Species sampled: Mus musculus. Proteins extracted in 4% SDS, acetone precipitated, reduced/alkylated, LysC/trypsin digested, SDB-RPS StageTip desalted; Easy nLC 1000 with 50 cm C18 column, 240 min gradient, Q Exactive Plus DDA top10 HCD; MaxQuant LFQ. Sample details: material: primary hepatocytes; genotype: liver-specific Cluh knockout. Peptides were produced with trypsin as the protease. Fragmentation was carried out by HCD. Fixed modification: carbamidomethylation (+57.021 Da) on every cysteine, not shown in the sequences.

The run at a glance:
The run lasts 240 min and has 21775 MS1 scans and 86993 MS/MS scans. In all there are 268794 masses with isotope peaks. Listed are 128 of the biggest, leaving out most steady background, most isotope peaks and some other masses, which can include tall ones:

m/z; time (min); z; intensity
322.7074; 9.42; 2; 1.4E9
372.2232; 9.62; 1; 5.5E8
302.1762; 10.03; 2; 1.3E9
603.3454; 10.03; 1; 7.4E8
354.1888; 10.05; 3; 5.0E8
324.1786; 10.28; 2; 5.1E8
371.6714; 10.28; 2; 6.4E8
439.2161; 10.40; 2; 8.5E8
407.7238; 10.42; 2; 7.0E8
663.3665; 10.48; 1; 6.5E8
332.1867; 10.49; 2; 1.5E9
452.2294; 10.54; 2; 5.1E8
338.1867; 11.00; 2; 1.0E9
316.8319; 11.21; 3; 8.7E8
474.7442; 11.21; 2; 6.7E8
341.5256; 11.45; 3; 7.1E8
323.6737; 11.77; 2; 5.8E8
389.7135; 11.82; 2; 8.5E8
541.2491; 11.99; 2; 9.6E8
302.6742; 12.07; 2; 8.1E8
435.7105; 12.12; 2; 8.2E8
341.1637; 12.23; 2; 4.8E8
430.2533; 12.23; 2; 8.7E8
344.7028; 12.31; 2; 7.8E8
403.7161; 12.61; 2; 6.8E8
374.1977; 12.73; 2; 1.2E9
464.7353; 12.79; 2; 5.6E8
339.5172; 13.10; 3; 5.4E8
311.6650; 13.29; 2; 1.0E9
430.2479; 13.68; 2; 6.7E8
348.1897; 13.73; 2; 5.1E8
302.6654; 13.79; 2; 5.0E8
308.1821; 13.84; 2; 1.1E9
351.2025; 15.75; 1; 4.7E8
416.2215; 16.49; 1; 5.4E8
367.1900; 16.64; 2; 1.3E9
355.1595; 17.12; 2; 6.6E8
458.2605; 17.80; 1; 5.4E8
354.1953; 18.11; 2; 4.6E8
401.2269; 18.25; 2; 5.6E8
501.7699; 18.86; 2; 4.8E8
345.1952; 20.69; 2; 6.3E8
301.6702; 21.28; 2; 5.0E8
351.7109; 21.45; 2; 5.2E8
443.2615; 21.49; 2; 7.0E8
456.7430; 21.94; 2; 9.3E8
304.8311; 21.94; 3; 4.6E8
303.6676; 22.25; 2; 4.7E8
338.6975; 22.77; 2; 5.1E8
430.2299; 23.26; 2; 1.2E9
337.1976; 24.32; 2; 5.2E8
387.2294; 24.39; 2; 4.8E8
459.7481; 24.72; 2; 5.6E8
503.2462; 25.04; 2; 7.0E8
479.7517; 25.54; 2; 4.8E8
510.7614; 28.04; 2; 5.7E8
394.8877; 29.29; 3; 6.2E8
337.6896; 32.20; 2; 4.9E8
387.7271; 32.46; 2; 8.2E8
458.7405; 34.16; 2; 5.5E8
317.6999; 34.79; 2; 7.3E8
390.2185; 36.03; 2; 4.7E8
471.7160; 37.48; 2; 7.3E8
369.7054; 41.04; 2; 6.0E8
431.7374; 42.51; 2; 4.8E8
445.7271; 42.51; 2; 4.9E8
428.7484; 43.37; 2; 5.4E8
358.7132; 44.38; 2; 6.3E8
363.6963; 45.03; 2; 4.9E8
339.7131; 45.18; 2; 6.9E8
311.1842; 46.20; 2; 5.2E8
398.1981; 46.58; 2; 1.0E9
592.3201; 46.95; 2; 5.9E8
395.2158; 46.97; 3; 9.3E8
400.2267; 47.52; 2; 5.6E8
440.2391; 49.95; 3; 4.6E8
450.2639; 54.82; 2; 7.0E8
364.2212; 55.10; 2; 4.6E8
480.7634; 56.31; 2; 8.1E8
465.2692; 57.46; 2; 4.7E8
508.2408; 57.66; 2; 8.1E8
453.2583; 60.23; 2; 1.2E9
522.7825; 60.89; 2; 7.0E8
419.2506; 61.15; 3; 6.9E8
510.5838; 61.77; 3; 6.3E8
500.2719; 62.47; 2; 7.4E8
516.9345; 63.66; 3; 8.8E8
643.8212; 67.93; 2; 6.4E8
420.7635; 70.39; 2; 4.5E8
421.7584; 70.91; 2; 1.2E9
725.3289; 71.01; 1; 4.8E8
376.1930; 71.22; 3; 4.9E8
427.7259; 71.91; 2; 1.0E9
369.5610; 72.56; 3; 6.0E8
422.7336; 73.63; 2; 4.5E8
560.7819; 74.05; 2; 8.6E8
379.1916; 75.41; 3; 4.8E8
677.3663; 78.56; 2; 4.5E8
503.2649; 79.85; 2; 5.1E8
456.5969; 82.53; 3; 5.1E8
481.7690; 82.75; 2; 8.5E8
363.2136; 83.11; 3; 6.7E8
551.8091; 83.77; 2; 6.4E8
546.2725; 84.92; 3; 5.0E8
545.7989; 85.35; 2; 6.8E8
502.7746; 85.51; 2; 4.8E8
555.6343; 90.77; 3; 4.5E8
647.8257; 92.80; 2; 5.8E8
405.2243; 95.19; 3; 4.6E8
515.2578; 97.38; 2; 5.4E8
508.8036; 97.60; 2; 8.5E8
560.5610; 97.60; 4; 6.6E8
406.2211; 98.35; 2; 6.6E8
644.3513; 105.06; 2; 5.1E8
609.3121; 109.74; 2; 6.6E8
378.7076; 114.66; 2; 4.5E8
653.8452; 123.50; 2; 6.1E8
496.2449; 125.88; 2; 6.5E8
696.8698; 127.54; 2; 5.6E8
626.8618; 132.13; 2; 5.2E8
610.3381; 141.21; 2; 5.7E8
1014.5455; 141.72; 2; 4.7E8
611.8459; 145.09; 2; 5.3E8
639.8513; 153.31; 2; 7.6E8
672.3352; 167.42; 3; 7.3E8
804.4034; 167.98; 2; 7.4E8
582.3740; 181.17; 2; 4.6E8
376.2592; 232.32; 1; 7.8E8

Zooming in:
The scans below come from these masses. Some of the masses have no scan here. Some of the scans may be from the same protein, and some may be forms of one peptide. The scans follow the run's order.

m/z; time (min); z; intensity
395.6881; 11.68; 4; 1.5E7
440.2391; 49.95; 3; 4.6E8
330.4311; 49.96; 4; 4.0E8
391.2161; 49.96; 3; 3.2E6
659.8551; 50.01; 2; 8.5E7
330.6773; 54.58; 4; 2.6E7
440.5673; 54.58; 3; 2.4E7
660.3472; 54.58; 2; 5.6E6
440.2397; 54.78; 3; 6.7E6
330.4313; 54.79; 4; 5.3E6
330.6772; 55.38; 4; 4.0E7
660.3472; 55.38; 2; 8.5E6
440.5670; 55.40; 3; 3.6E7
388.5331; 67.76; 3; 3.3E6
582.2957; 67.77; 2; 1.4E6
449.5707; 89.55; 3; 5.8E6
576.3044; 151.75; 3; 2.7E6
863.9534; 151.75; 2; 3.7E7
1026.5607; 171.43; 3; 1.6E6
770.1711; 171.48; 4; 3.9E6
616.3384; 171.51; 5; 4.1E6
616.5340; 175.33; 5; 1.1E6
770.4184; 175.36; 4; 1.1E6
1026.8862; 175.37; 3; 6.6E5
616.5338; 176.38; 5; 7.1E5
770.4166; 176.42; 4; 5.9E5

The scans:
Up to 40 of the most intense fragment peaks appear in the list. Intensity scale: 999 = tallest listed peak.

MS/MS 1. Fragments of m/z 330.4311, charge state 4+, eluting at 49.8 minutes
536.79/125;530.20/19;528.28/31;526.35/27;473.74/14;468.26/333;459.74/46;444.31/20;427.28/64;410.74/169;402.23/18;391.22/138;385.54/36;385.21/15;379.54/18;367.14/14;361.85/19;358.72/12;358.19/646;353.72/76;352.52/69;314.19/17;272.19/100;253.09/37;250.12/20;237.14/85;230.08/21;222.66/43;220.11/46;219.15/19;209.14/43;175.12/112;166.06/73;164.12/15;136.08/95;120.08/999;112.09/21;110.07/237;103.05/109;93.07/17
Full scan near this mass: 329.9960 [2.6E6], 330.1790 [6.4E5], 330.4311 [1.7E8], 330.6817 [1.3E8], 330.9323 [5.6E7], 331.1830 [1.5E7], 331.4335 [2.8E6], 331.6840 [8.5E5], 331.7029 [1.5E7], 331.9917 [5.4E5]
Best candidate: FVHDNYVIRR - 0.99
Protein: Carbamoyl-phosphate synthase [ammonia], mitochondrial (Cps1, Q8C196)
Identified fragments:
536.79/125 y8 2+;530.20/19 internal-HDNY;528.28/31 y8-NH3 2+;526.35/27 y4-NH3;473.74/14 n/a;468.26/333 y7 2+;459.74/46 y7-NH3 2+;444.31/20 y3;427.28/64 y3-NH3;410.74/169 y6 2+;402.23/18 y6-NH3 2+;391.22/138 y9 3+;385.54/36 n/a;385.21/15 n/a;379.54/18 n/a;367.14/14 internal-HDN;361.85/19 n/a;358.72/12 n/a;358.19/646 y8 3+;353.72/76 y5 2+;352.52/69 n/a;314.19/17 y2-NH3;272.19/100 y4 2+;253.09/37 internal-HD;250.12/20 b4 2+;237.14/85 internal-VH;230.08/21 internal-DN;222.66/43 y3 2+;220.11/46 n/a;219.15/19 a2;209.14/43 internal-VH-CO;175.12/112 y1;166.06/73 n/a;164.12/15 n/a;136.08/95 Imm-Y;120.08/999 Imm-F;112.09/21 Imm-R-NH3;110.07/237 Imm-H;103.05/109 n/a;93.07/17 n/a

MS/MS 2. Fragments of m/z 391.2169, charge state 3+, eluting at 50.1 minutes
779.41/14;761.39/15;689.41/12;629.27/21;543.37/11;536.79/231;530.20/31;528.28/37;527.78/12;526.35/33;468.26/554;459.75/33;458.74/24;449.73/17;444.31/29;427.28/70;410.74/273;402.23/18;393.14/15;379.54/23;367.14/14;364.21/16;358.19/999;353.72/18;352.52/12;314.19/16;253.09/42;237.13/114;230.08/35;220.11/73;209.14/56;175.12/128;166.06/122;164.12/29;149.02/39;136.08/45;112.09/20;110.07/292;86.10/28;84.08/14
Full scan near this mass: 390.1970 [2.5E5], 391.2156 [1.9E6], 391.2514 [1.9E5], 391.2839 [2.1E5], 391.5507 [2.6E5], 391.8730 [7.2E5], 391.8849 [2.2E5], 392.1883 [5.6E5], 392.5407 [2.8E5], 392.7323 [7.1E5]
Against scan 1, this peptide measures about 147.07 Da lighter. The two peak together, so the shorter may have broken off the longer in the ion source. Shared peaks include that scan's y1, y3, y5 2+, y6 2+, y7 2+, y8 2+ and y8 3+.
Best candidate: VHDNYVIRR - 0.99
Protein: Carbamoyl-phosphate synthase [ammonia], mitochondrial (Cps1, Q8C196)
Identified fragments:
779.41/14 n/a;761.39/15 n/a;689.41/12 y5-NH3;629.27/21 b5;543.37/11 y4;536.79/231 y8 2+;530.20/31 internal-HDNY;528.28/37 y8-NH3 2+;527.78/12 y8-H2O 2+;526.35/33 y4-NH3;468.26/554 y7 2+;459.75/33 y7-NH3 2+;458.74/24 n/a;449.73/17 n/a;444.31/29 y3;427.28/70 y3-NH3;410.74/273 y6 2+;402.23/18 y6-NH3 2+;393.14/15 internal-DNY;379.54/23 n/a;367.14/14 internal-HDN;364.21/16 n/a;358.19/999 y8 3+;353.72/18 y5 2+;352.52/12 n/a;314.19/16 y2-NH3;253.09/42 internal-HD;237.13/114 b2;230.08/35 internal-DN;220.11/73 n/a;209.14/56 a2;175.12/128 y1;166.06/122 n/a;164.12/29 n/a;149.02/39 n/a;136.08/45 Imm-Y;112.09/20 Imm-R-NH3;110.07/292 Imm-H;86.10/28 Imm-L/I;84.08/14 n/a

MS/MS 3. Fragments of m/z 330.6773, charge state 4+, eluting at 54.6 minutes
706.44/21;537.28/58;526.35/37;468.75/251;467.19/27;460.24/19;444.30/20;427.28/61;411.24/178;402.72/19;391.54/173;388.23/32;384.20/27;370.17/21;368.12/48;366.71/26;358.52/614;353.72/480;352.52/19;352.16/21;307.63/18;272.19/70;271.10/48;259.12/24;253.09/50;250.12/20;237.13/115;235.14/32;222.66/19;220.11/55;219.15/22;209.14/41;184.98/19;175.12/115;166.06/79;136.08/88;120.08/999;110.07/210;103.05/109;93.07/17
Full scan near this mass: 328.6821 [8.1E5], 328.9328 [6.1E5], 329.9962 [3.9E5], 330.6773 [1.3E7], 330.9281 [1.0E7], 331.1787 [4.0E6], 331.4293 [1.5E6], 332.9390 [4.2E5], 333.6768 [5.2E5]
Compared with scan 1, the neutral mass is about 0.98 Da heavier. Recurring here: that scan's b4 2+, y1, y3, y3 2+, y4 2+ and y5 2+. Shifted by that mass, divided by the ion's charge: that scan's y6 2+ to 411.24, y7 2+ to 468.75, y8 2+ to 537.28, y8 3+ to 358.52, y9 3+ to 391.54.
Best candidate: FVHDN(+0.98)YVIRR - 0.99
Protein: Carbamoyl-phosphate synthase [ammonia], mitochondrial (Cps1, Q8C196)
Identified fragments:
706.44/21 y5;537.28/58 y8 2+;526.35/37 y4-NH3;468.75/251 y7 2+;467.19/27 internal-VHDN(+0.98);460.24/19 y7-NH3 2+;444.30/20 y3;427.28/61 y3-NH3;411.24/178 y6 2+;402.72/19 y6-NH3 2+;391.54/173 y9 3+;388.23/32 n/a;384.20/27 b3;370.17/21 n/a;368.12/48 internal-HDN(+0.98);366.71/26 n/a;358.52/614 y8 3+;353.72/480 y5 2+;352.52/19 n/a;352.16/21 internal-VHD;307.63/18 b5 2+;272.19/70 y4 2+;271.10/48 n/a;259.12/24 n/a;253.09/50 internal-HD;250.12/20 b4 2+;237.13/115 internal-VH;235.14/32 n/a;222.66/19 y3 2+;220.11/55 n/a;219.15/22 a2;209.14/41 internal-VH-CO;184.98/19 n/a;175.12/115 y1;166.06/79 n/a;136.08/88 Imm-Y;120.08/999 Imm-F;110.07/210 Imm-H;103.05/109 n/a;93.07/17 n/a

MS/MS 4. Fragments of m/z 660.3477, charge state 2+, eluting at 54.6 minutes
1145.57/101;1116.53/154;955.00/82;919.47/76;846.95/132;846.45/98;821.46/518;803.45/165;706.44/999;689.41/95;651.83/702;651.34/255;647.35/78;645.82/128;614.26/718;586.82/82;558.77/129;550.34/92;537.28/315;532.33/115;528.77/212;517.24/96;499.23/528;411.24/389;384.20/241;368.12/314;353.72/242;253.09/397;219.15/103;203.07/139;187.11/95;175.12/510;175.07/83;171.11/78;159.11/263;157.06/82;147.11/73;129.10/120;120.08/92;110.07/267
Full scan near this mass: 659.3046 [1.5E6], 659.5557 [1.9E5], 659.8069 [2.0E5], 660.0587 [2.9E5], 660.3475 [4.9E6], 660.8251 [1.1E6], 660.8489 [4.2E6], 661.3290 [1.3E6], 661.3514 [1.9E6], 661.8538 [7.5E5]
Same neutral mass as scan 3, in a different charge state and at about the same time. Recurring here: that scan's b3, y1, y5, y5 2+, y6 2+ and y8 2+.
Best candidate: FVHDN(+0.98)YVIRR - 0.99
Protein: Carbamoyl-phosphate synthase [ammonia], mitochondrial (Cps1, Q8C196)
Identified fragments:
1145.57/101 b9;1116.53/154 n/a;955.00/82 n/a;919.47/76 y7-NH3;846.95/132 n/a;846.45/98 n/a;821.46/518 y6;803.45/165 n/a;706.44/999 y5;689.41/95 y5-NH3;651.83/702 p-NH3 2+;651.34/255 p-H2O 2+;647.35/78 n/a;645.82/128 n/a;614.26/718 b5;586.82/82 y9 2+;558.77/129 n/a;550.34/92 n/a;537.28/315 y8 2+;532.33/115 internal-YVIR;528.77/212 y8-NH3 2+;517.24/96 n/a;499.23/528 b4;411.24/389 y6 2+;384.20/241 b3;368.12/314 internal-HDN(+0.98);353.72/242 y5 2+;253.09/397 internal-HD;219.15/103 a2;203.07/139 n/a;187.11/95 n/a;175.12/510 y1;175.07/83 n/a;171.11/78 n/a;159.11/263 n/a;157.06/82 n/a;147.11/73 n/a;129.10/120 n/a;120.08/92 Imm-F;110.07/267 Imm-H

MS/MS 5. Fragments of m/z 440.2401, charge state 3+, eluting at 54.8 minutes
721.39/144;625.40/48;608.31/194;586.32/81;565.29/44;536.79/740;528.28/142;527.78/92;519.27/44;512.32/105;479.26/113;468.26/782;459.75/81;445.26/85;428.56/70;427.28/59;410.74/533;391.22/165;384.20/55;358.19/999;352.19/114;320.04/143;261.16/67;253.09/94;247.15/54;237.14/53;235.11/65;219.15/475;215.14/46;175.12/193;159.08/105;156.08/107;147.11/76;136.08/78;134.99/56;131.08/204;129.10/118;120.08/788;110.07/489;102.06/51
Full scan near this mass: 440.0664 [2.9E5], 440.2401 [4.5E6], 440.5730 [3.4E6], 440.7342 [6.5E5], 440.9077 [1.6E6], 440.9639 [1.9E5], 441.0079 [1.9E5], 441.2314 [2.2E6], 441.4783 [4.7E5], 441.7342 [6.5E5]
Same neutral mass as scan 1, in a different charge state, but 5 min later. Shared peaks include scan 1's y1, y6 2+, y7 2+, y8 2+, y8 3+ and y9 3+.
Best candidate: FVHDNYVIRR - 0.99
Protein: Carbamoyl-phosphate synthase [ammonia], mitochondrial (Cps1, Q8C196)
Identified fragments:
721.39/144 n/a;625.40/48 n/a;608.31/194 n/a;586.32/81 y9 2+;565.29/44 n/a;536.79/740 y8 2+;528.28/142 y8-NH3 2+;527.78/92 y8-H2O 2+;519.27/44 n/a;512.32/105 n/a;479.26/113 n/a;468.26/782 y7 2+;459.75/81 y7-NH3 2+;445.26/85 n/a;428.56/70 n/a;427.28/59 y3-NH3;410.74/533 y6 2+;391.22/165 y9 3+;384.20/55 b3;358.19/999 y8 3+;352.19/114 n/a;320.04/143 n/a;261.16/67 n/a;253.09/94 internal-HD;247.15/54 b2;237.14/53 internal-VH;235.11/65 n/a;219.15/475 a2;215.14/46 n/a;175.12/193 y1;159.08/105 n/a;156.08/107 n/a;147.11/76 n/a;136.08/78 Imm-Y;134.99/56 n/a;131.08/204 n/a;129.10/118 n/a;120.08/788 Imm-F;110.07/489 Imm-H;102.06/51 n/a

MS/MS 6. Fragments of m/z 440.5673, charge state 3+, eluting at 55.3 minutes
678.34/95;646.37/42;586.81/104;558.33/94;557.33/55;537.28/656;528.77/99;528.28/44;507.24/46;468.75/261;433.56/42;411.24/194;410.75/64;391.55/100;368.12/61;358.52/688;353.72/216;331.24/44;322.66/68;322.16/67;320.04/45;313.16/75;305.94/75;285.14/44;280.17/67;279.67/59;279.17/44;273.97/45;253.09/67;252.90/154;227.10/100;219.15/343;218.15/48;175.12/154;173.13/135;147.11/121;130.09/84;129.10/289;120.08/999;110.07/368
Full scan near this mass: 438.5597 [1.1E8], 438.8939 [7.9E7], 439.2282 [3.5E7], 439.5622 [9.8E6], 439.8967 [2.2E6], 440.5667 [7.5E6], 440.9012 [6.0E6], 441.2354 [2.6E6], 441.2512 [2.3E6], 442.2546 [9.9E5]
The same neutral mass as scan 3, at another charge. The peaks in common include that scan's y1, y5 2+, y6 2+, y7 2+, y8 2+, y8 3+ and y9 3+.
Best candidate: FVHDN(+0.98)YVIRR - 0.98
Protein: Carbamoyl-phosphate synthase [ammonia], mitochondrial (Cps1, Q8C196)
Identified fragments:
678.34/95 n/a;646.37/42 n/a;586.81/104 y9 2+;558.33/94 n/a;557.33/55 n/a;537.28/656 y8 2+;528.77/99 y8-NH3 2+;528.28/44 y8-H2O 2+;507.24/46 n/a;468.75/261 y7 2+;433.56/42 n/a;411.24/194 y6 2+;410.75/64 n/a;391.55/100 y9 3+;368.12/61 internal-HDN(+0.98);358.52/688 y8 3+;353.72/216 y5 2+;331.24/44 n/a;322.66/68 n/a;322.16/67 n/a;320.04/45 n/a;313.16/75 n/a;305.94/75 n/a;285.14/44 n/a;280.17/67 n/a;279.67/59 n/a;279.17/44 n/a;273.97/45 n/a;253.09/67 internal-HD;252.90/154 n/a;227.10/100 n/a;219.15/343 a2;218.15/48 n/a;175.12/154 y1;173.13/135 n/a;147.11/121 n/a;130.09/84 n/a;129.10/289 n/a;120.08/999 Imm-F;110.07/368 Imm-H

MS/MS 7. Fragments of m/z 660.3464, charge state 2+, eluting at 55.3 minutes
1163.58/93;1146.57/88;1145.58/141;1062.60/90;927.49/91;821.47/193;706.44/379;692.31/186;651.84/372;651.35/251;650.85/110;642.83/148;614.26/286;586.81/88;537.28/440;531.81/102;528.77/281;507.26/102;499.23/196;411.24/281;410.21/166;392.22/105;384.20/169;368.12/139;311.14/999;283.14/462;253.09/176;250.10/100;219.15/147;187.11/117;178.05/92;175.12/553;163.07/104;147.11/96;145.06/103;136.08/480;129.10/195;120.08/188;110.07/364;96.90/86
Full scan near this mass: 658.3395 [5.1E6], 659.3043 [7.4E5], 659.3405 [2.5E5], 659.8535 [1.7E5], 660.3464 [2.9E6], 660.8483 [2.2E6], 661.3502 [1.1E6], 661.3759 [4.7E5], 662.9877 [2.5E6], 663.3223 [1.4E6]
Same neutral mass as scan 6, at another charge and at about the same time. Recurring here: scan 6's y1, y6 2+, y8 2+ and y9 2+.
Best candidate: FVHDN(+0.98)YVIRR - 0.99
Protein: Carbamoyl-phosphate synthase [ammonia], mitochondrial (Cps1, Q8C196)
Identified fragments:
1163.58/93 n/a;1146.57/88 n/a;1145.58/141 b9;1062.60/90 n/a;927.49/91 n/a;821.47/193 y6;706.44/379 y5;692.31/186 n/a;651.84/372 p-NH3 2+;651.35/251 p-H2O 2+;650.85/110 n/a;642.83/148 n/a;614.26/286 b5;586.81/88 y9 2+;537.28/440 y8 2+;531.81/102 n/a;528.77/281 y8-NH3 2+;507.26/102 n/a;499.23/196 b4;411.24/281 y6 2+;410.21/166 n/a;392.22/105 n/a;384.20/169 b3;368.12/139 internal-HDN(+0.98);311.14/999 n/a;283.14/462 n/a;253.09/176 internal-HD;250.10/100 n/a;219.15/147 a2;187.11/117 n/a;178.05/92 n/a;175.12/553 y1;163.07/104 n/a;147.11/96 n/a;145.06/103 n/a;136.08/480 Imm-Y;129.10/195 n/a;120.08/188 Imm-F;110.07/364 Imm-H;96.90/86 n/a

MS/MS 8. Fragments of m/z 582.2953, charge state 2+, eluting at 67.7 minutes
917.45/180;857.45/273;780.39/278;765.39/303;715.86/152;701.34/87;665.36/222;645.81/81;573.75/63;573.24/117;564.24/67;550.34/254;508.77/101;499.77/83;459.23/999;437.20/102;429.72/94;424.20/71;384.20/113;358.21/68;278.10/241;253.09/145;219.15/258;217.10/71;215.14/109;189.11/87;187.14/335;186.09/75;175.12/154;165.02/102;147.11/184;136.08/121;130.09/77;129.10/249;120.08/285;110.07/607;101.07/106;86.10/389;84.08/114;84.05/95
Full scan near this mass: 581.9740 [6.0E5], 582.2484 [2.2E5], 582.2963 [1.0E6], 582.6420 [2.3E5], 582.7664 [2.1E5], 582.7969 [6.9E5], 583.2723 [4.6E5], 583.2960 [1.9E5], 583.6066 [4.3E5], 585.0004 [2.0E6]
Relative to scan 7, this peptide measures about 156.10 Da lighter. The peaks in common include scan 7's b3 and y1. Shifted by that mass, divided by the ion's charge: that scan's y5 to 550.34 (y4 here), y6 to 665.36 (y5 here), y8 2+ to 459.23 (y7 2+ here), y9 2+ to 508.77 (y8 2+ here).
Best candidate: FVHDN(+0.98)YVIR - 0.99
Protein: Carbamoyl-phosphate synthase [ammonia], mitochondrial (Cps1, Q8C196)
Identified fragments:
917.45/180 y7;857.45/273 n/a;780.39/278 y6;765.39/303 n/a;715.86/152 n/a;701.34/87 n/a;665.36/222 y5;645.81/81 n/a;573.75/63 n/a;573.24/117 n/a;564.24/67 n/a;550.34/254 y4;508.77/101 y8 2+;499.77/83 n/a;459.23/999 y7 2+;437.20/102 n/a;429.72/94 n/a;424.20/71 n/a;384.20/113 b3;358.21/68 n/a;278.10/241 n/a;253.09/145 internal-HD;219.15/258 a2;217.10/71 n/a;215.14/109 n/a;189.11/87 n/a;187.14/335 n/a;186.09/75 n/a;175.12/154 y1;165.02/102 n/a;147.11/184 n/a;136.08/121 Imm-Y;130.09/77 n/a;129.10/249 n/a;120.08/285 Imm-F;110.07/607 Imm-H;101.07/106 n/a;86.10/389 Imm-L/I;84.08/114 n/a;84.05/95 n/a

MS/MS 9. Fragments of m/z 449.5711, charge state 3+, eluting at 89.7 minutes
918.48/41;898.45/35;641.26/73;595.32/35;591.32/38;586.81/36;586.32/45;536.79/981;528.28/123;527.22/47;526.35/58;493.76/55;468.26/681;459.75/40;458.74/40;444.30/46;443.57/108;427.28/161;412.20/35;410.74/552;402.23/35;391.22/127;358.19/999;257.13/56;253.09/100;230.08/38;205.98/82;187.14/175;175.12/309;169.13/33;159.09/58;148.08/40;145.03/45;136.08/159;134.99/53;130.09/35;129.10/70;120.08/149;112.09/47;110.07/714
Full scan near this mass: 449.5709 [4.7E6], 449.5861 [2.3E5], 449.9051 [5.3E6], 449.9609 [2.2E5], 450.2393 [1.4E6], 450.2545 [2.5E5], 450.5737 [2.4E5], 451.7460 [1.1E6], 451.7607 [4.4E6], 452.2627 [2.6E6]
Compared with scan 5, the neutral mass is about 27.99 Da heavier. Recurring here: scan 5's y1, y6 2+, y7 2+, y8 2+, y8 3+, y9 2+ and y9 3+. Moved by the same mass: scan 5's b3 to 412.20.
Best candidate: (+27.99)-FVHDNYVIRR - 0.85
Protein: Carbamoyl-phosphate synthase [ammonia], mitochondrial (Cps1, Q8C196)
Identified fragments:
918.48/41 y7-NH3;898.45/35 n/a;641.26/73 n/a;595.32/35 n/a;591.32/38 n/a;586.81/36 n/a;586.32/45 y9 2+;536.79/981 y8 2+;528.28/123 y8-NH3 2+;527.22/47 b4;526.35/58 y4-NH3;493.76/55 n/a;468.26/681 y7 2+;459.75/40 y7-NH3 2+;458.74/40 n/a;444.30/46 y3;443.57/108 p-H2O 3+;427.28/161 y3-NH3;412.20/35 b3;410.74/552 y6 2+;402.23/35 y6-NH3 2+;391.22/127 y9 3+;358.19/999 y8 3+;257.13/56 b2-H2O;253.09/100 internal-HD;230.08/38 internal-DN;205.98/82 n/a;187.14/175 n/a;175.12/309 y1;169.13/33 n/a;159.09/58 n/a;148.08/40 a1;145.03/45 n/a;136.08/159 Imm-Y;134.99/53 n/a;130.09/35 n/a;129.10/70 n/a;120.08/149 Imm-F;112.09/47 Imm-R-NH3;110.07/714 Imm-H

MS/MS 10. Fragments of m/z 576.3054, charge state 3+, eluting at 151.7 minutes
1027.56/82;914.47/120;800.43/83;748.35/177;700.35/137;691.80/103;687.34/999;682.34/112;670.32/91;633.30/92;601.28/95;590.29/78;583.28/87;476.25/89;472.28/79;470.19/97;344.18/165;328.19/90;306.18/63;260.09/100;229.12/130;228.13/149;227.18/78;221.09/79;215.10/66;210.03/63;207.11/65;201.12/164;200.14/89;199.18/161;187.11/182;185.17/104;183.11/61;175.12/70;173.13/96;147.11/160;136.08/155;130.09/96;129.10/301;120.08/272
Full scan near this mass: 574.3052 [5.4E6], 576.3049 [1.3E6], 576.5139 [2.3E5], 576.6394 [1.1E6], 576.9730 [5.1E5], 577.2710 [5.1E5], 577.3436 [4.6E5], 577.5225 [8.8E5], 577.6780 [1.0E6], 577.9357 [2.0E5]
Best candidate: DGSIDLVINLPNNNTK - 0.99
Protein: Carbamoyl-phosphate synthase [ammonia], mitochondrial (Cps1, Q8C196)
Identified fragments:
1027.56/82 y9;914.47/120 y8;800.43/83 y7;748.35/177 n/a;700.35/137 b7;691.80/103 n/a;687.34/999 y6;682.34/112 b7-H2O;670.32/91 y6-NH3;633.30/92 n/a;601.28/95 b6;590.29/78 y5;583.28/87 b6-H2O;476.25/89 y4;472.28/79 n/a;470.19/97 b5-H2O;344.18/165 y6 2+;328.19/90 internal-DLV;306.18/63 n/a;260.09/100 b3;229.12/130 internal-ID;228.13/149 internal-IN;227.18/78 n/a;221.09/79 n/a;215.10/66 n/a;210.03/63 n/a;207.11/65 n/a;201.12/164 internal-SI;200.14/89 internal-IN-CO;199.18/161 n/a;187.11/182 n/a;185.17/104 n/a;183.11/61 internal-SI-H2O;175.12/70 n/a;173.13/96 internal-SI-CO;147.11/160 y1;136.08/155 n/a;130.09/96 y1-NH3;129.10/301 y1-H2O;120.08/272 n/a

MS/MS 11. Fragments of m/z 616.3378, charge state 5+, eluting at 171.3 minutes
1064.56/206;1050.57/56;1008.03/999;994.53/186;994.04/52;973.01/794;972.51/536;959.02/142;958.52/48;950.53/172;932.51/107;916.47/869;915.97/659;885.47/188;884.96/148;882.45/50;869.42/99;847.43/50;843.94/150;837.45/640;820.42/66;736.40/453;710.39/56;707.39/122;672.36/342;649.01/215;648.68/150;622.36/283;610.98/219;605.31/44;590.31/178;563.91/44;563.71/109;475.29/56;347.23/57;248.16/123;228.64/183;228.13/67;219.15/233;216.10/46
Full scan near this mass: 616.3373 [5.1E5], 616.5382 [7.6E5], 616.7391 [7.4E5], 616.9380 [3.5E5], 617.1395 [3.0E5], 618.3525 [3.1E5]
Best candidate: FVHDNYVIRRTAVDSGIALLTNFQVTK - 0.90
Protein: Carbamoyl-phosphate synthase [ammonia], mitochondrial (Cps1, Q8C196)
Identified fragments:
1064.56/206 b19 2+;1050.57/56 n/a;1008.03/999 b18 2+;994.53/186 n/a;994.04/52 n/a;973.01/794 b17 2+ 13C;972.51/536 b17 2+;959.02/142 y18-NH3 2+;958.52/48 n/a;950.53/172 y8;932.51/107 y8-H2O;916.47/869 b16 2+ 13C;915.97/659 b16 2+;885.47/188 n/a;884.96/148 n/a;882.45/50 n/a;869.42/99 n/a;847.43/50 n/a;843.94/150 b14 2+;837.45/640 y7;820.42/66 y7-NH3;736.40/453 y6;710.39/56 n/a;707.39/122 n/a;672.36/342 b18 3+;649.01/215 b17 3+ 13C;648.68/150 b17 3+;622.36/283 y5;610.98/219 b16 3+;605.31/44 n/a;590.31/178 n/a;563.91/44 n/a;563.71/109 n/a;475.29/56 y4;347.23/57 y3;248.16/123 y2;228.64/183 n/a;228.13/67 internal-QV;219.15/233 a2;216.10/46 internal-TN

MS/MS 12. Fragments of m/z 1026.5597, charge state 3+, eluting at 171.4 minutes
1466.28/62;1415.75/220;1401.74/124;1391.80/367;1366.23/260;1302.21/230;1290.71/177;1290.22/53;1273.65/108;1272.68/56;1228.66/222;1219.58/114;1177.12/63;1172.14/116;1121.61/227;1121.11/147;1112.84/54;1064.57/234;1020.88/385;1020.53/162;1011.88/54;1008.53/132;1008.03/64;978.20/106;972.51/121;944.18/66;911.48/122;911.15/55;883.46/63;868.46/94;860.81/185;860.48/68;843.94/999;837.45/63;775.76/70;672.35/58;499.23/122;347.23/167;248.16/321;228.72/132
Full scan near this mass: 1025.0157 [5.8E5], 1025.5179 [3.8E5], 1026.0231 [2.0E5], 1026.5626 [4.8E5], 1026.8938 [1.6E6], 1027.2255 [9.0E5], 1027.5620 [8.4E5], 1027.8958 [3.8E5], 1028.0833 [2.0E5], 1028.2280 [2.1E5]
Same neutral mass as scan 11, in a different charge state and at about the same time. Shared peaks include that scan's b14 2+, b17 2+, b18 2+, b19 2+, y2, y3 and y7.
Best candidate: FVHDNYVIRRTAVDSGIALLTNFQVTK - 0.90
Protein: Carbamoyl-phosphate synthase [ammonia], mitochondrial (Cps1, Q8C196)
Identified fragments:
1466.28/62 b26 2+;1415.75/220 b25 2+;1401.74/124 b11;1391.80/367 y13;1366.23/260 b24 2+;1302.21/230 n/a;1290.71/177 n/a;1290.22/53 y23 2+;1273.65/108 n/a;1272.68/56 n/a;1228.66/222 b22 2+;1219.58/114 n/a;1177.12/63 n/a;1172.14/116 n/a;1121.61/227 b20 2+ 13C;1121.11/147 b20 2+;1112.84/54 n/a;1064.57/234 b19 2+;1020.88/385 p-NH3 3+;1020.53/162 n/a;1011.88/54 n/a;1008.53/132 b18 2+ 13C;1008.03/64 b18 2+;978.20/106 n/a;972.51/121 b17 2+;944.18/66 n/a;911.48/122 n/a;911.15/55 n/a;883.46/63 n/a;868.46/94 n/a;860.81/185 n/a;860.48/68 n/a;843.94/999 b14 2+;837.45/63 y7;775.76/70 n/a;672.35/58 n/a;499.23/122 b4;347.23/167 y3;248.16/321 y2;228.72/132 n/a

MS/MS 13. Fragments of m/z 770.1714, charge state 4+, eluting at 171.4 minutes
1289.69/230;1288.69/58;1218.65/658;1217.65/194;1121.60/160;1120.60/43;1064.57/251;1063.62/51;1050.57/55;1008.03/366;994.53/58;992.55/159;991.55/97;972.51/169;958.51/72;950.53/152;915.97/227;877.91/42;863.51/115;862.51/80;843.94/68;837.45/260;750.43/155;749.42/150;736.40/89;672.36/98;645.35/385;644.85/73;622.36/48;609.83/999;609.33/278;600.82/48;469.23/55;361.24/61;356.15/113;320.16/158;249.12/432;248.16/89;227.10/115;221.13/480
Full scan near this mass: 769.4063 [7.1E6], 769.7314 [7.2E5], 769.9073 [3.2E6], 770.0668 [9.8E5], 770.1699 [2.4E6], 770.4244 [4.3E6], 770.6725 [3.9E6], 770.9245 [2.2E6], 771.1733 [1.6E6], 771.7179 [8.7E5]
The same neutral mass as scan 12, in a different charge state and at about the same time. Recurring here: scan 12's b14 2+, b17 2+, b18 2+, b19 2+, y2 and y7.
Best candidate: FVHDNYVIRRTAVDSGIALLTNFQVTK - 0.90
Protein: Carbamoyl-phosphate synthase [ammonia], mitochondrial (Cps1, Q8C196)
Identified fragments:
1289.69/230 n/a;1288.69/58 n/a;1218.65/658 n/a;1217.65/194 n/a;1121.60/160 n/a;1120.60/43 n/a;1064.57/251 b19 2+;1063.62/51 y9;1050.57/55 n/a;1008.03/366 b18 2+;994.53/58 n/a;992.55/159 n/a;991.55/97 n/a;972.51/169 b17 2+;958.51/72 n/a;950.53/152 y8;915.97/227 b16 2+;877.91/42 n/a;863.51/115 n/a;862.51/80 n/a;843.94/68 b14 2+;837.45/260 y7;750.43/155 n/a;749.42/150 n/a;736.40/89 y6;672.36/98 b18 3+;645.35/385 n/a;644.85/73 n/a;622.36/48 y5;609.83/999 n/a;609.33/278 n/a;600.82/48 n/a;469.23/55 n/a;361.24/61 n/a;356.15/113 n/a;320.16/158 n/a;249.12/432 n/a;248.16/89 y2;227.10/115 n/a;221.13/480 n/a
Probable co-eluting peptide: TFAPEEISAMVLTK (2+), giving b2 249.12, b3 320.16, y3 361.24, y7 749.42, y8 862.51, y9 991.55, y10 1120.60, y11 1217.65, y12 1288.69

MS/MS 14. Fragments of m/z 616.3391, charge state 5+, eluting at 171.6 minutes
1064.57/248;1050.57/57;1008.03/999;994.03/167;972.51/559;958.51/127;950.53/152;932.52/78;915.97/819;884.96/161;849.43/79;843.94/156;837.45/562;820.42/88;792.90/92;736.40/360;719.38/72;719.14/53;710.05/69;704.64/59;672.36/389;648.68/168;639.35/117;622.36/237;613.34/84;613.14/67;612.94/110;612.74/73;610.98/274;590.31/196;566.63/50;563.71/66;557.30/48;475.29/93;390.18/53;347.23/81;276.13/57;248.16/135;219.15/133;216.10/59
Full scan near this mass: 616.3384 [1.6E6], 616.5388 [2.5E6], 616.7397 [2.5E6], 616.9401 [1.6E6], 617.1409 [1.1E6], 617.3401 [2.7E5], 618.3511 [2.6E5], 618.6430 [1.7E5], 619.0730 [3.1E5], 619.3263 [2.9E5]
Same neutral mass as scan 12, in a different charge state and at about the same time. Shared peaks include scan 12's b14 2+, b17 2+, b18 2+, b19 2+, y2, y3 and y7.
Best candidate: FVHDNYVIRRTAVDSGIALLTNFQVTK - 0.90
Protein: Carbamoyl-phosphate synthase [ammonia], mitochondrial (Cps1, Q8C196)
Identified fragments:
1064.57/248 b19 2+;1050.57/57 n/a;1008.03/999 b18 2+;994.03/167 n/a;972.51/559 b17 2+;958.51/127 n/a;950.53/152 y8;932.52/78 y8-H2O;915.97/819 b16 2+;884.96/161 n/a;849.43/79 n/a;843.94/156 b14 2+;837.45/562 y7;820.42/88 y7-NH3;792.90/92 n/a;736.40/360 y6;719.38/72 y6-NH3;719.14/53 n/a;710.05/69 b19 3+;704.64/59 n/a;672.36/389 b18 3+;648.68/168 b17 3+;639.35/117 n/a;622.36/237 y5;613.34/84 p-NH3 5+ 13C2;613.14/67 p-NH3 5+ 13C;612.94/110 p-NH3 5+;612.74/73 p-H2O 5+;610.98/274 b16 3+;590.31/196 n/a;566.63/50 n/a;563.71/66 n/a;557.30/48 n/a;475.29/93 y4;390.18/53 internal-NFQ;347.23/81 y3;276.13/57 internal-FQ;248.16/135 y2;219.15/133 a2;216.10/59 internal-TN

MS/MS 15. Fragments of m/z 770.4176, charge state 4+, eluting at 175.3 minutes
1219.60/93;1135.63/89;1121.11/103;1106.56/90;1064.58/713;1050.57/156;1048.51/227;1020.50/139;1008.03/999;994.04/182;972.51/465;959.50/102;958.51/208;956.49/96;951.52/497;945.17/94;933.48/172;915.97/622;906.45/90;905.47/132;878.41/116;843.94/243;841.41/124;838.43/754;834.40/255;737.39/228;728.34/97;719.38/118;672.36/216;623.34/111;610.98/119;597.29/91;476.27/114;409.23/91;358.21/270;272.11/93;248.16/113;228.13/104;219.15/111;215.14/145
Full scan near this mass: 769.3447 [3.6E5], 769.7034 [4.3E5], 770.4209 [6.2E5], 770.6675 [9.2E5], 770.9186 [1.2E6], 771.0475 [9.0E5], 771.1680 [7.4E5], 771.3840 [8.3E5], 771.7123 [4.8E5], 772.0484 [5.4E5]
Against scan 14, the neutral mass is about 0.98 Da heavier. Shared peaks include that scan's b14 2+, b16 2+, b16 3+, b17 2+, b18 2+, b18 3+ and y2. Moved by the same mass: that scan's y5 to 623.34, y6 to 737.39, y7 to 838.43, y8 to 951.52.
Best candidate: FVHDNYVIRRTAVDSGIALLTNFQ(+0.98)VTK - 0.85
Protein: Carbamoyl-phosphate synthase [ammonia], mitochondrial (Cps1, Q8C196)
Identified fragments:
1219.60/93 n/a;1135.63/89 y10;1121.11/103 b20 2+;1106.56/90 n/a;1064.58/713 n/a;1050.57/156 n/a;1048.51/227 n/a;1020.50/139 n/a;1008.03/999 b18 2+;994.04/182 n/a;972.51/465 b17 2+;959.50/102 n/a;958.51/208 n/a;956.49/96 n/a;951.52/497 y8;945.17/94 n/a;933.48/172 n/a;915.97/622 b16 2+;906.45/90 n/a;905.47/132 n/a;878.41/116 n/a;843.94/243 b14 2+;841.41/124 n/a;838.43/754 y7;834.40/255 n/a;737.39/228 y6;728.34/97 n/a;719.38/118 y6-H2O;672.36/216 b18 3+;623.34/111 y5;610.98/119 b16 3+;597.29/91 n/a;476.27/114 n/a;409.23/91 n/a;358.21/270 n/a;272.11/93 n/a;248.16/113 y2;228.13/104 n/a;219.15/111 a2;215.14/145 internal-LT

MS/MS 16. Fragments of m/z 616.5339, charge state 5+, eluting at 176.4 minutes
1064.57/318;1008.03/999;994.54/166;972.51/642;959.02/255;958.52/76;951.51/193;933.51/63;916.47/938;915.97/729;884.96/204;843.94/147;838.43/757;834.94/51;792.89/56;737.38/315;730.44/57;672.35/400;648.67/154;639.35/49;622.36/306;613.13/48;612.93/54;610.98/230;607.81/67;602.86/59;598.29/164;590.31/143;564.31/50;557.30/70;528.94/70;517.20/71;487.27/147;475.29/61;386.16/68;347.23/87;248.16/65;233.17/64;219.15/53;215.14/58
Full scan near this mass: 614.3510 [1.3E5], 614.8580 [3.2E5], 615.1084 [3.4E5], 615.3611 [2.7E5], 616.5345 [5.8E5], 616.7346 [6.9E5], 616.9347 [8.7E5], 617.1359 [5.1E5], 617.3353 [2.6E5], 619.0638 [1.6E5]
The same neutral mass as scan 15, at another charge. A modification may sit on another residue here, which would move the fragments between the two sites. Shared peaks include that scan's b16 3+, b17 2+, b18 2+, b18 3+, y2, y6, y7 and y8.
Best candidate: FVHDNYVIRRTAVDSGIALLTN(+0.98)FQVTK - 0.90
Protein: Carbamoyl-phosphate synthase [ammonia], mitochondrial (Cps1, Q8C196)
Identified fragments:
1064.57/318 b19 2+;1008.03/999 b18 2+;994.54/166 n/a;972.51/642 b17 2+;959.02/255 y18-H2O 2+;958.52/76 n/a;951.51/193 y8;933.51/63 y8-H2O;916.47/938 b16 2+ 13C;915.97/729 b16 2+;884.96/204 n/a;843.94/147 b14 2+;838.43/757 y7;834.94/51 b14-H2O 2+;792.89/56 n/a;737.38/315 y6;730.44/57 n/a;672.35/400 b18 3+;648.67/154 b17 3+;639.35/49 n/a;622.36/306 y5;613.13/48 p-NH3 5+;612.93/54 p-H2O 5+;610.98/230 b16 3+;607.81/67 n/a;602.86/59 n/a;598.29/164 n/a;590.31/143 n/a;564.31/50 n/a;557.30/70 n/a;528.94/70 n/a;517.20/71 n/a;487.27/147 n/a;475.29/61 y4;386.16/68 n/a;347.23/87 y3;248.16/65 y2;233.17/64 n/a;219.15/53 a2;215.14/58 internal-LT

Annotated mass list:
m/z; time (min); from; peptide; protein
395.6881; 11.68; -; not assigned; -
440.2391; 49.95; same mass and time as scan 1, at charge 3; FVHDNYVIRR; Cps1
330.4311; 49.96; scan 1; FVHDNYVIRR; Cps1
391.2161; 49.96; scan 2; VHDNYVIRR; Cps1
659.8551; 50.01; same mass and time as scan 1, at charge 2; FVHDNYVIRR; Cps1
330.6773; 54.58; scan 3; FVHDN(+0.98)YVIRR; Cps1
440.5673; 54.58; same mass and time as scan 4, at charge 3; FVHDN(+0.98)YVIRR; Cps1
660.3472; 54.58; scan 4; FVHDN(+0.98)YVIRR; Cps1
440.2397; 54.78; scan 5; FVHDNYVIRR; Cps1
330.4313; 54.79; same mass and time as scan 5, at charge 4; FVHDNYVIRR; Cps1
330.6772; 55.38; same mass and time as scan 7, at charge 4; FVHDN(+0.98)YVIRR; Cps1
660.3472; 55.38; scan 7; FVHDN(+0.98)YVIRR; Cps1
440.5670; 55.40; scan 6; FVHDN(+0.98)YVIRR; Cps1
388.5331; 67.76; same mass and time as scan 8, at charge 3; FVHDN(+0.98)YVIR; Cps1
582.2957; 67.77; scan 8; FVHDN(+0.98)YVIR; Cps1
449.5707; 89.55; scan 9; (+27.99)-FVHDNYVIRR; Cps1
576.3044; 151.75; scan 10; DGSIDLVINLPNNNTK; Cps1
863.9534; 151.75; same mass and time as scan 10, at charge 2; DGSIDLVINLPNNNTK; Cps1
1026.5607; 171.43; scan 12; FVHDNYVIRRTAVDSGIALLTNFQVTK; Cps1
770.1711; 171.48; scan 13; FVHDNYVIRRTAVDSGIALLTNFQVTK; Cps1
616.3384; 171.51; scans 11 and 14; FVHDNYVIRRTAVDSGIALLTNFQVTK; Cps1
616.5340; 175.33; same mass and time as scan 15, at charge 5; FVHDNYVIRRTAVDSGIALLTNFQ(+0.98)VTK; Cps1
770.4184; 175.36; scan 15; FVHDNYVIRRTAVDSGIALLTNFQ(+0.98)VTK; Cps1
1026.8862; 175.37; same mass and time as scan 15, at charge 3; FVHDNYVIRRTAVDSGIALLTNFQ(+0.98)VTK; Cps1
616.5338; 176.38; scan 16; FVHDNYVIRRTAVDSGIALLTN(+0.98)FQVTK; Cps1
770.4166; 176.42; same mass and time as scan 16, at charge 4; FVHDNYVIRRTAVDSGIALLTN(+0.98)FQVTK; Cps1

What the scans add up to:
- Scans 1, 2, 3, 4, 5, 6, 7, 8, 9, 10, 11, 12, 13, 14, 15 and 16: 5 peptides of Carbamoyl-phosphate synthase [ammonia], mitochondrial (Cps1, Q8C196). These scans cover residues 1429-1471 of its 1500 residues.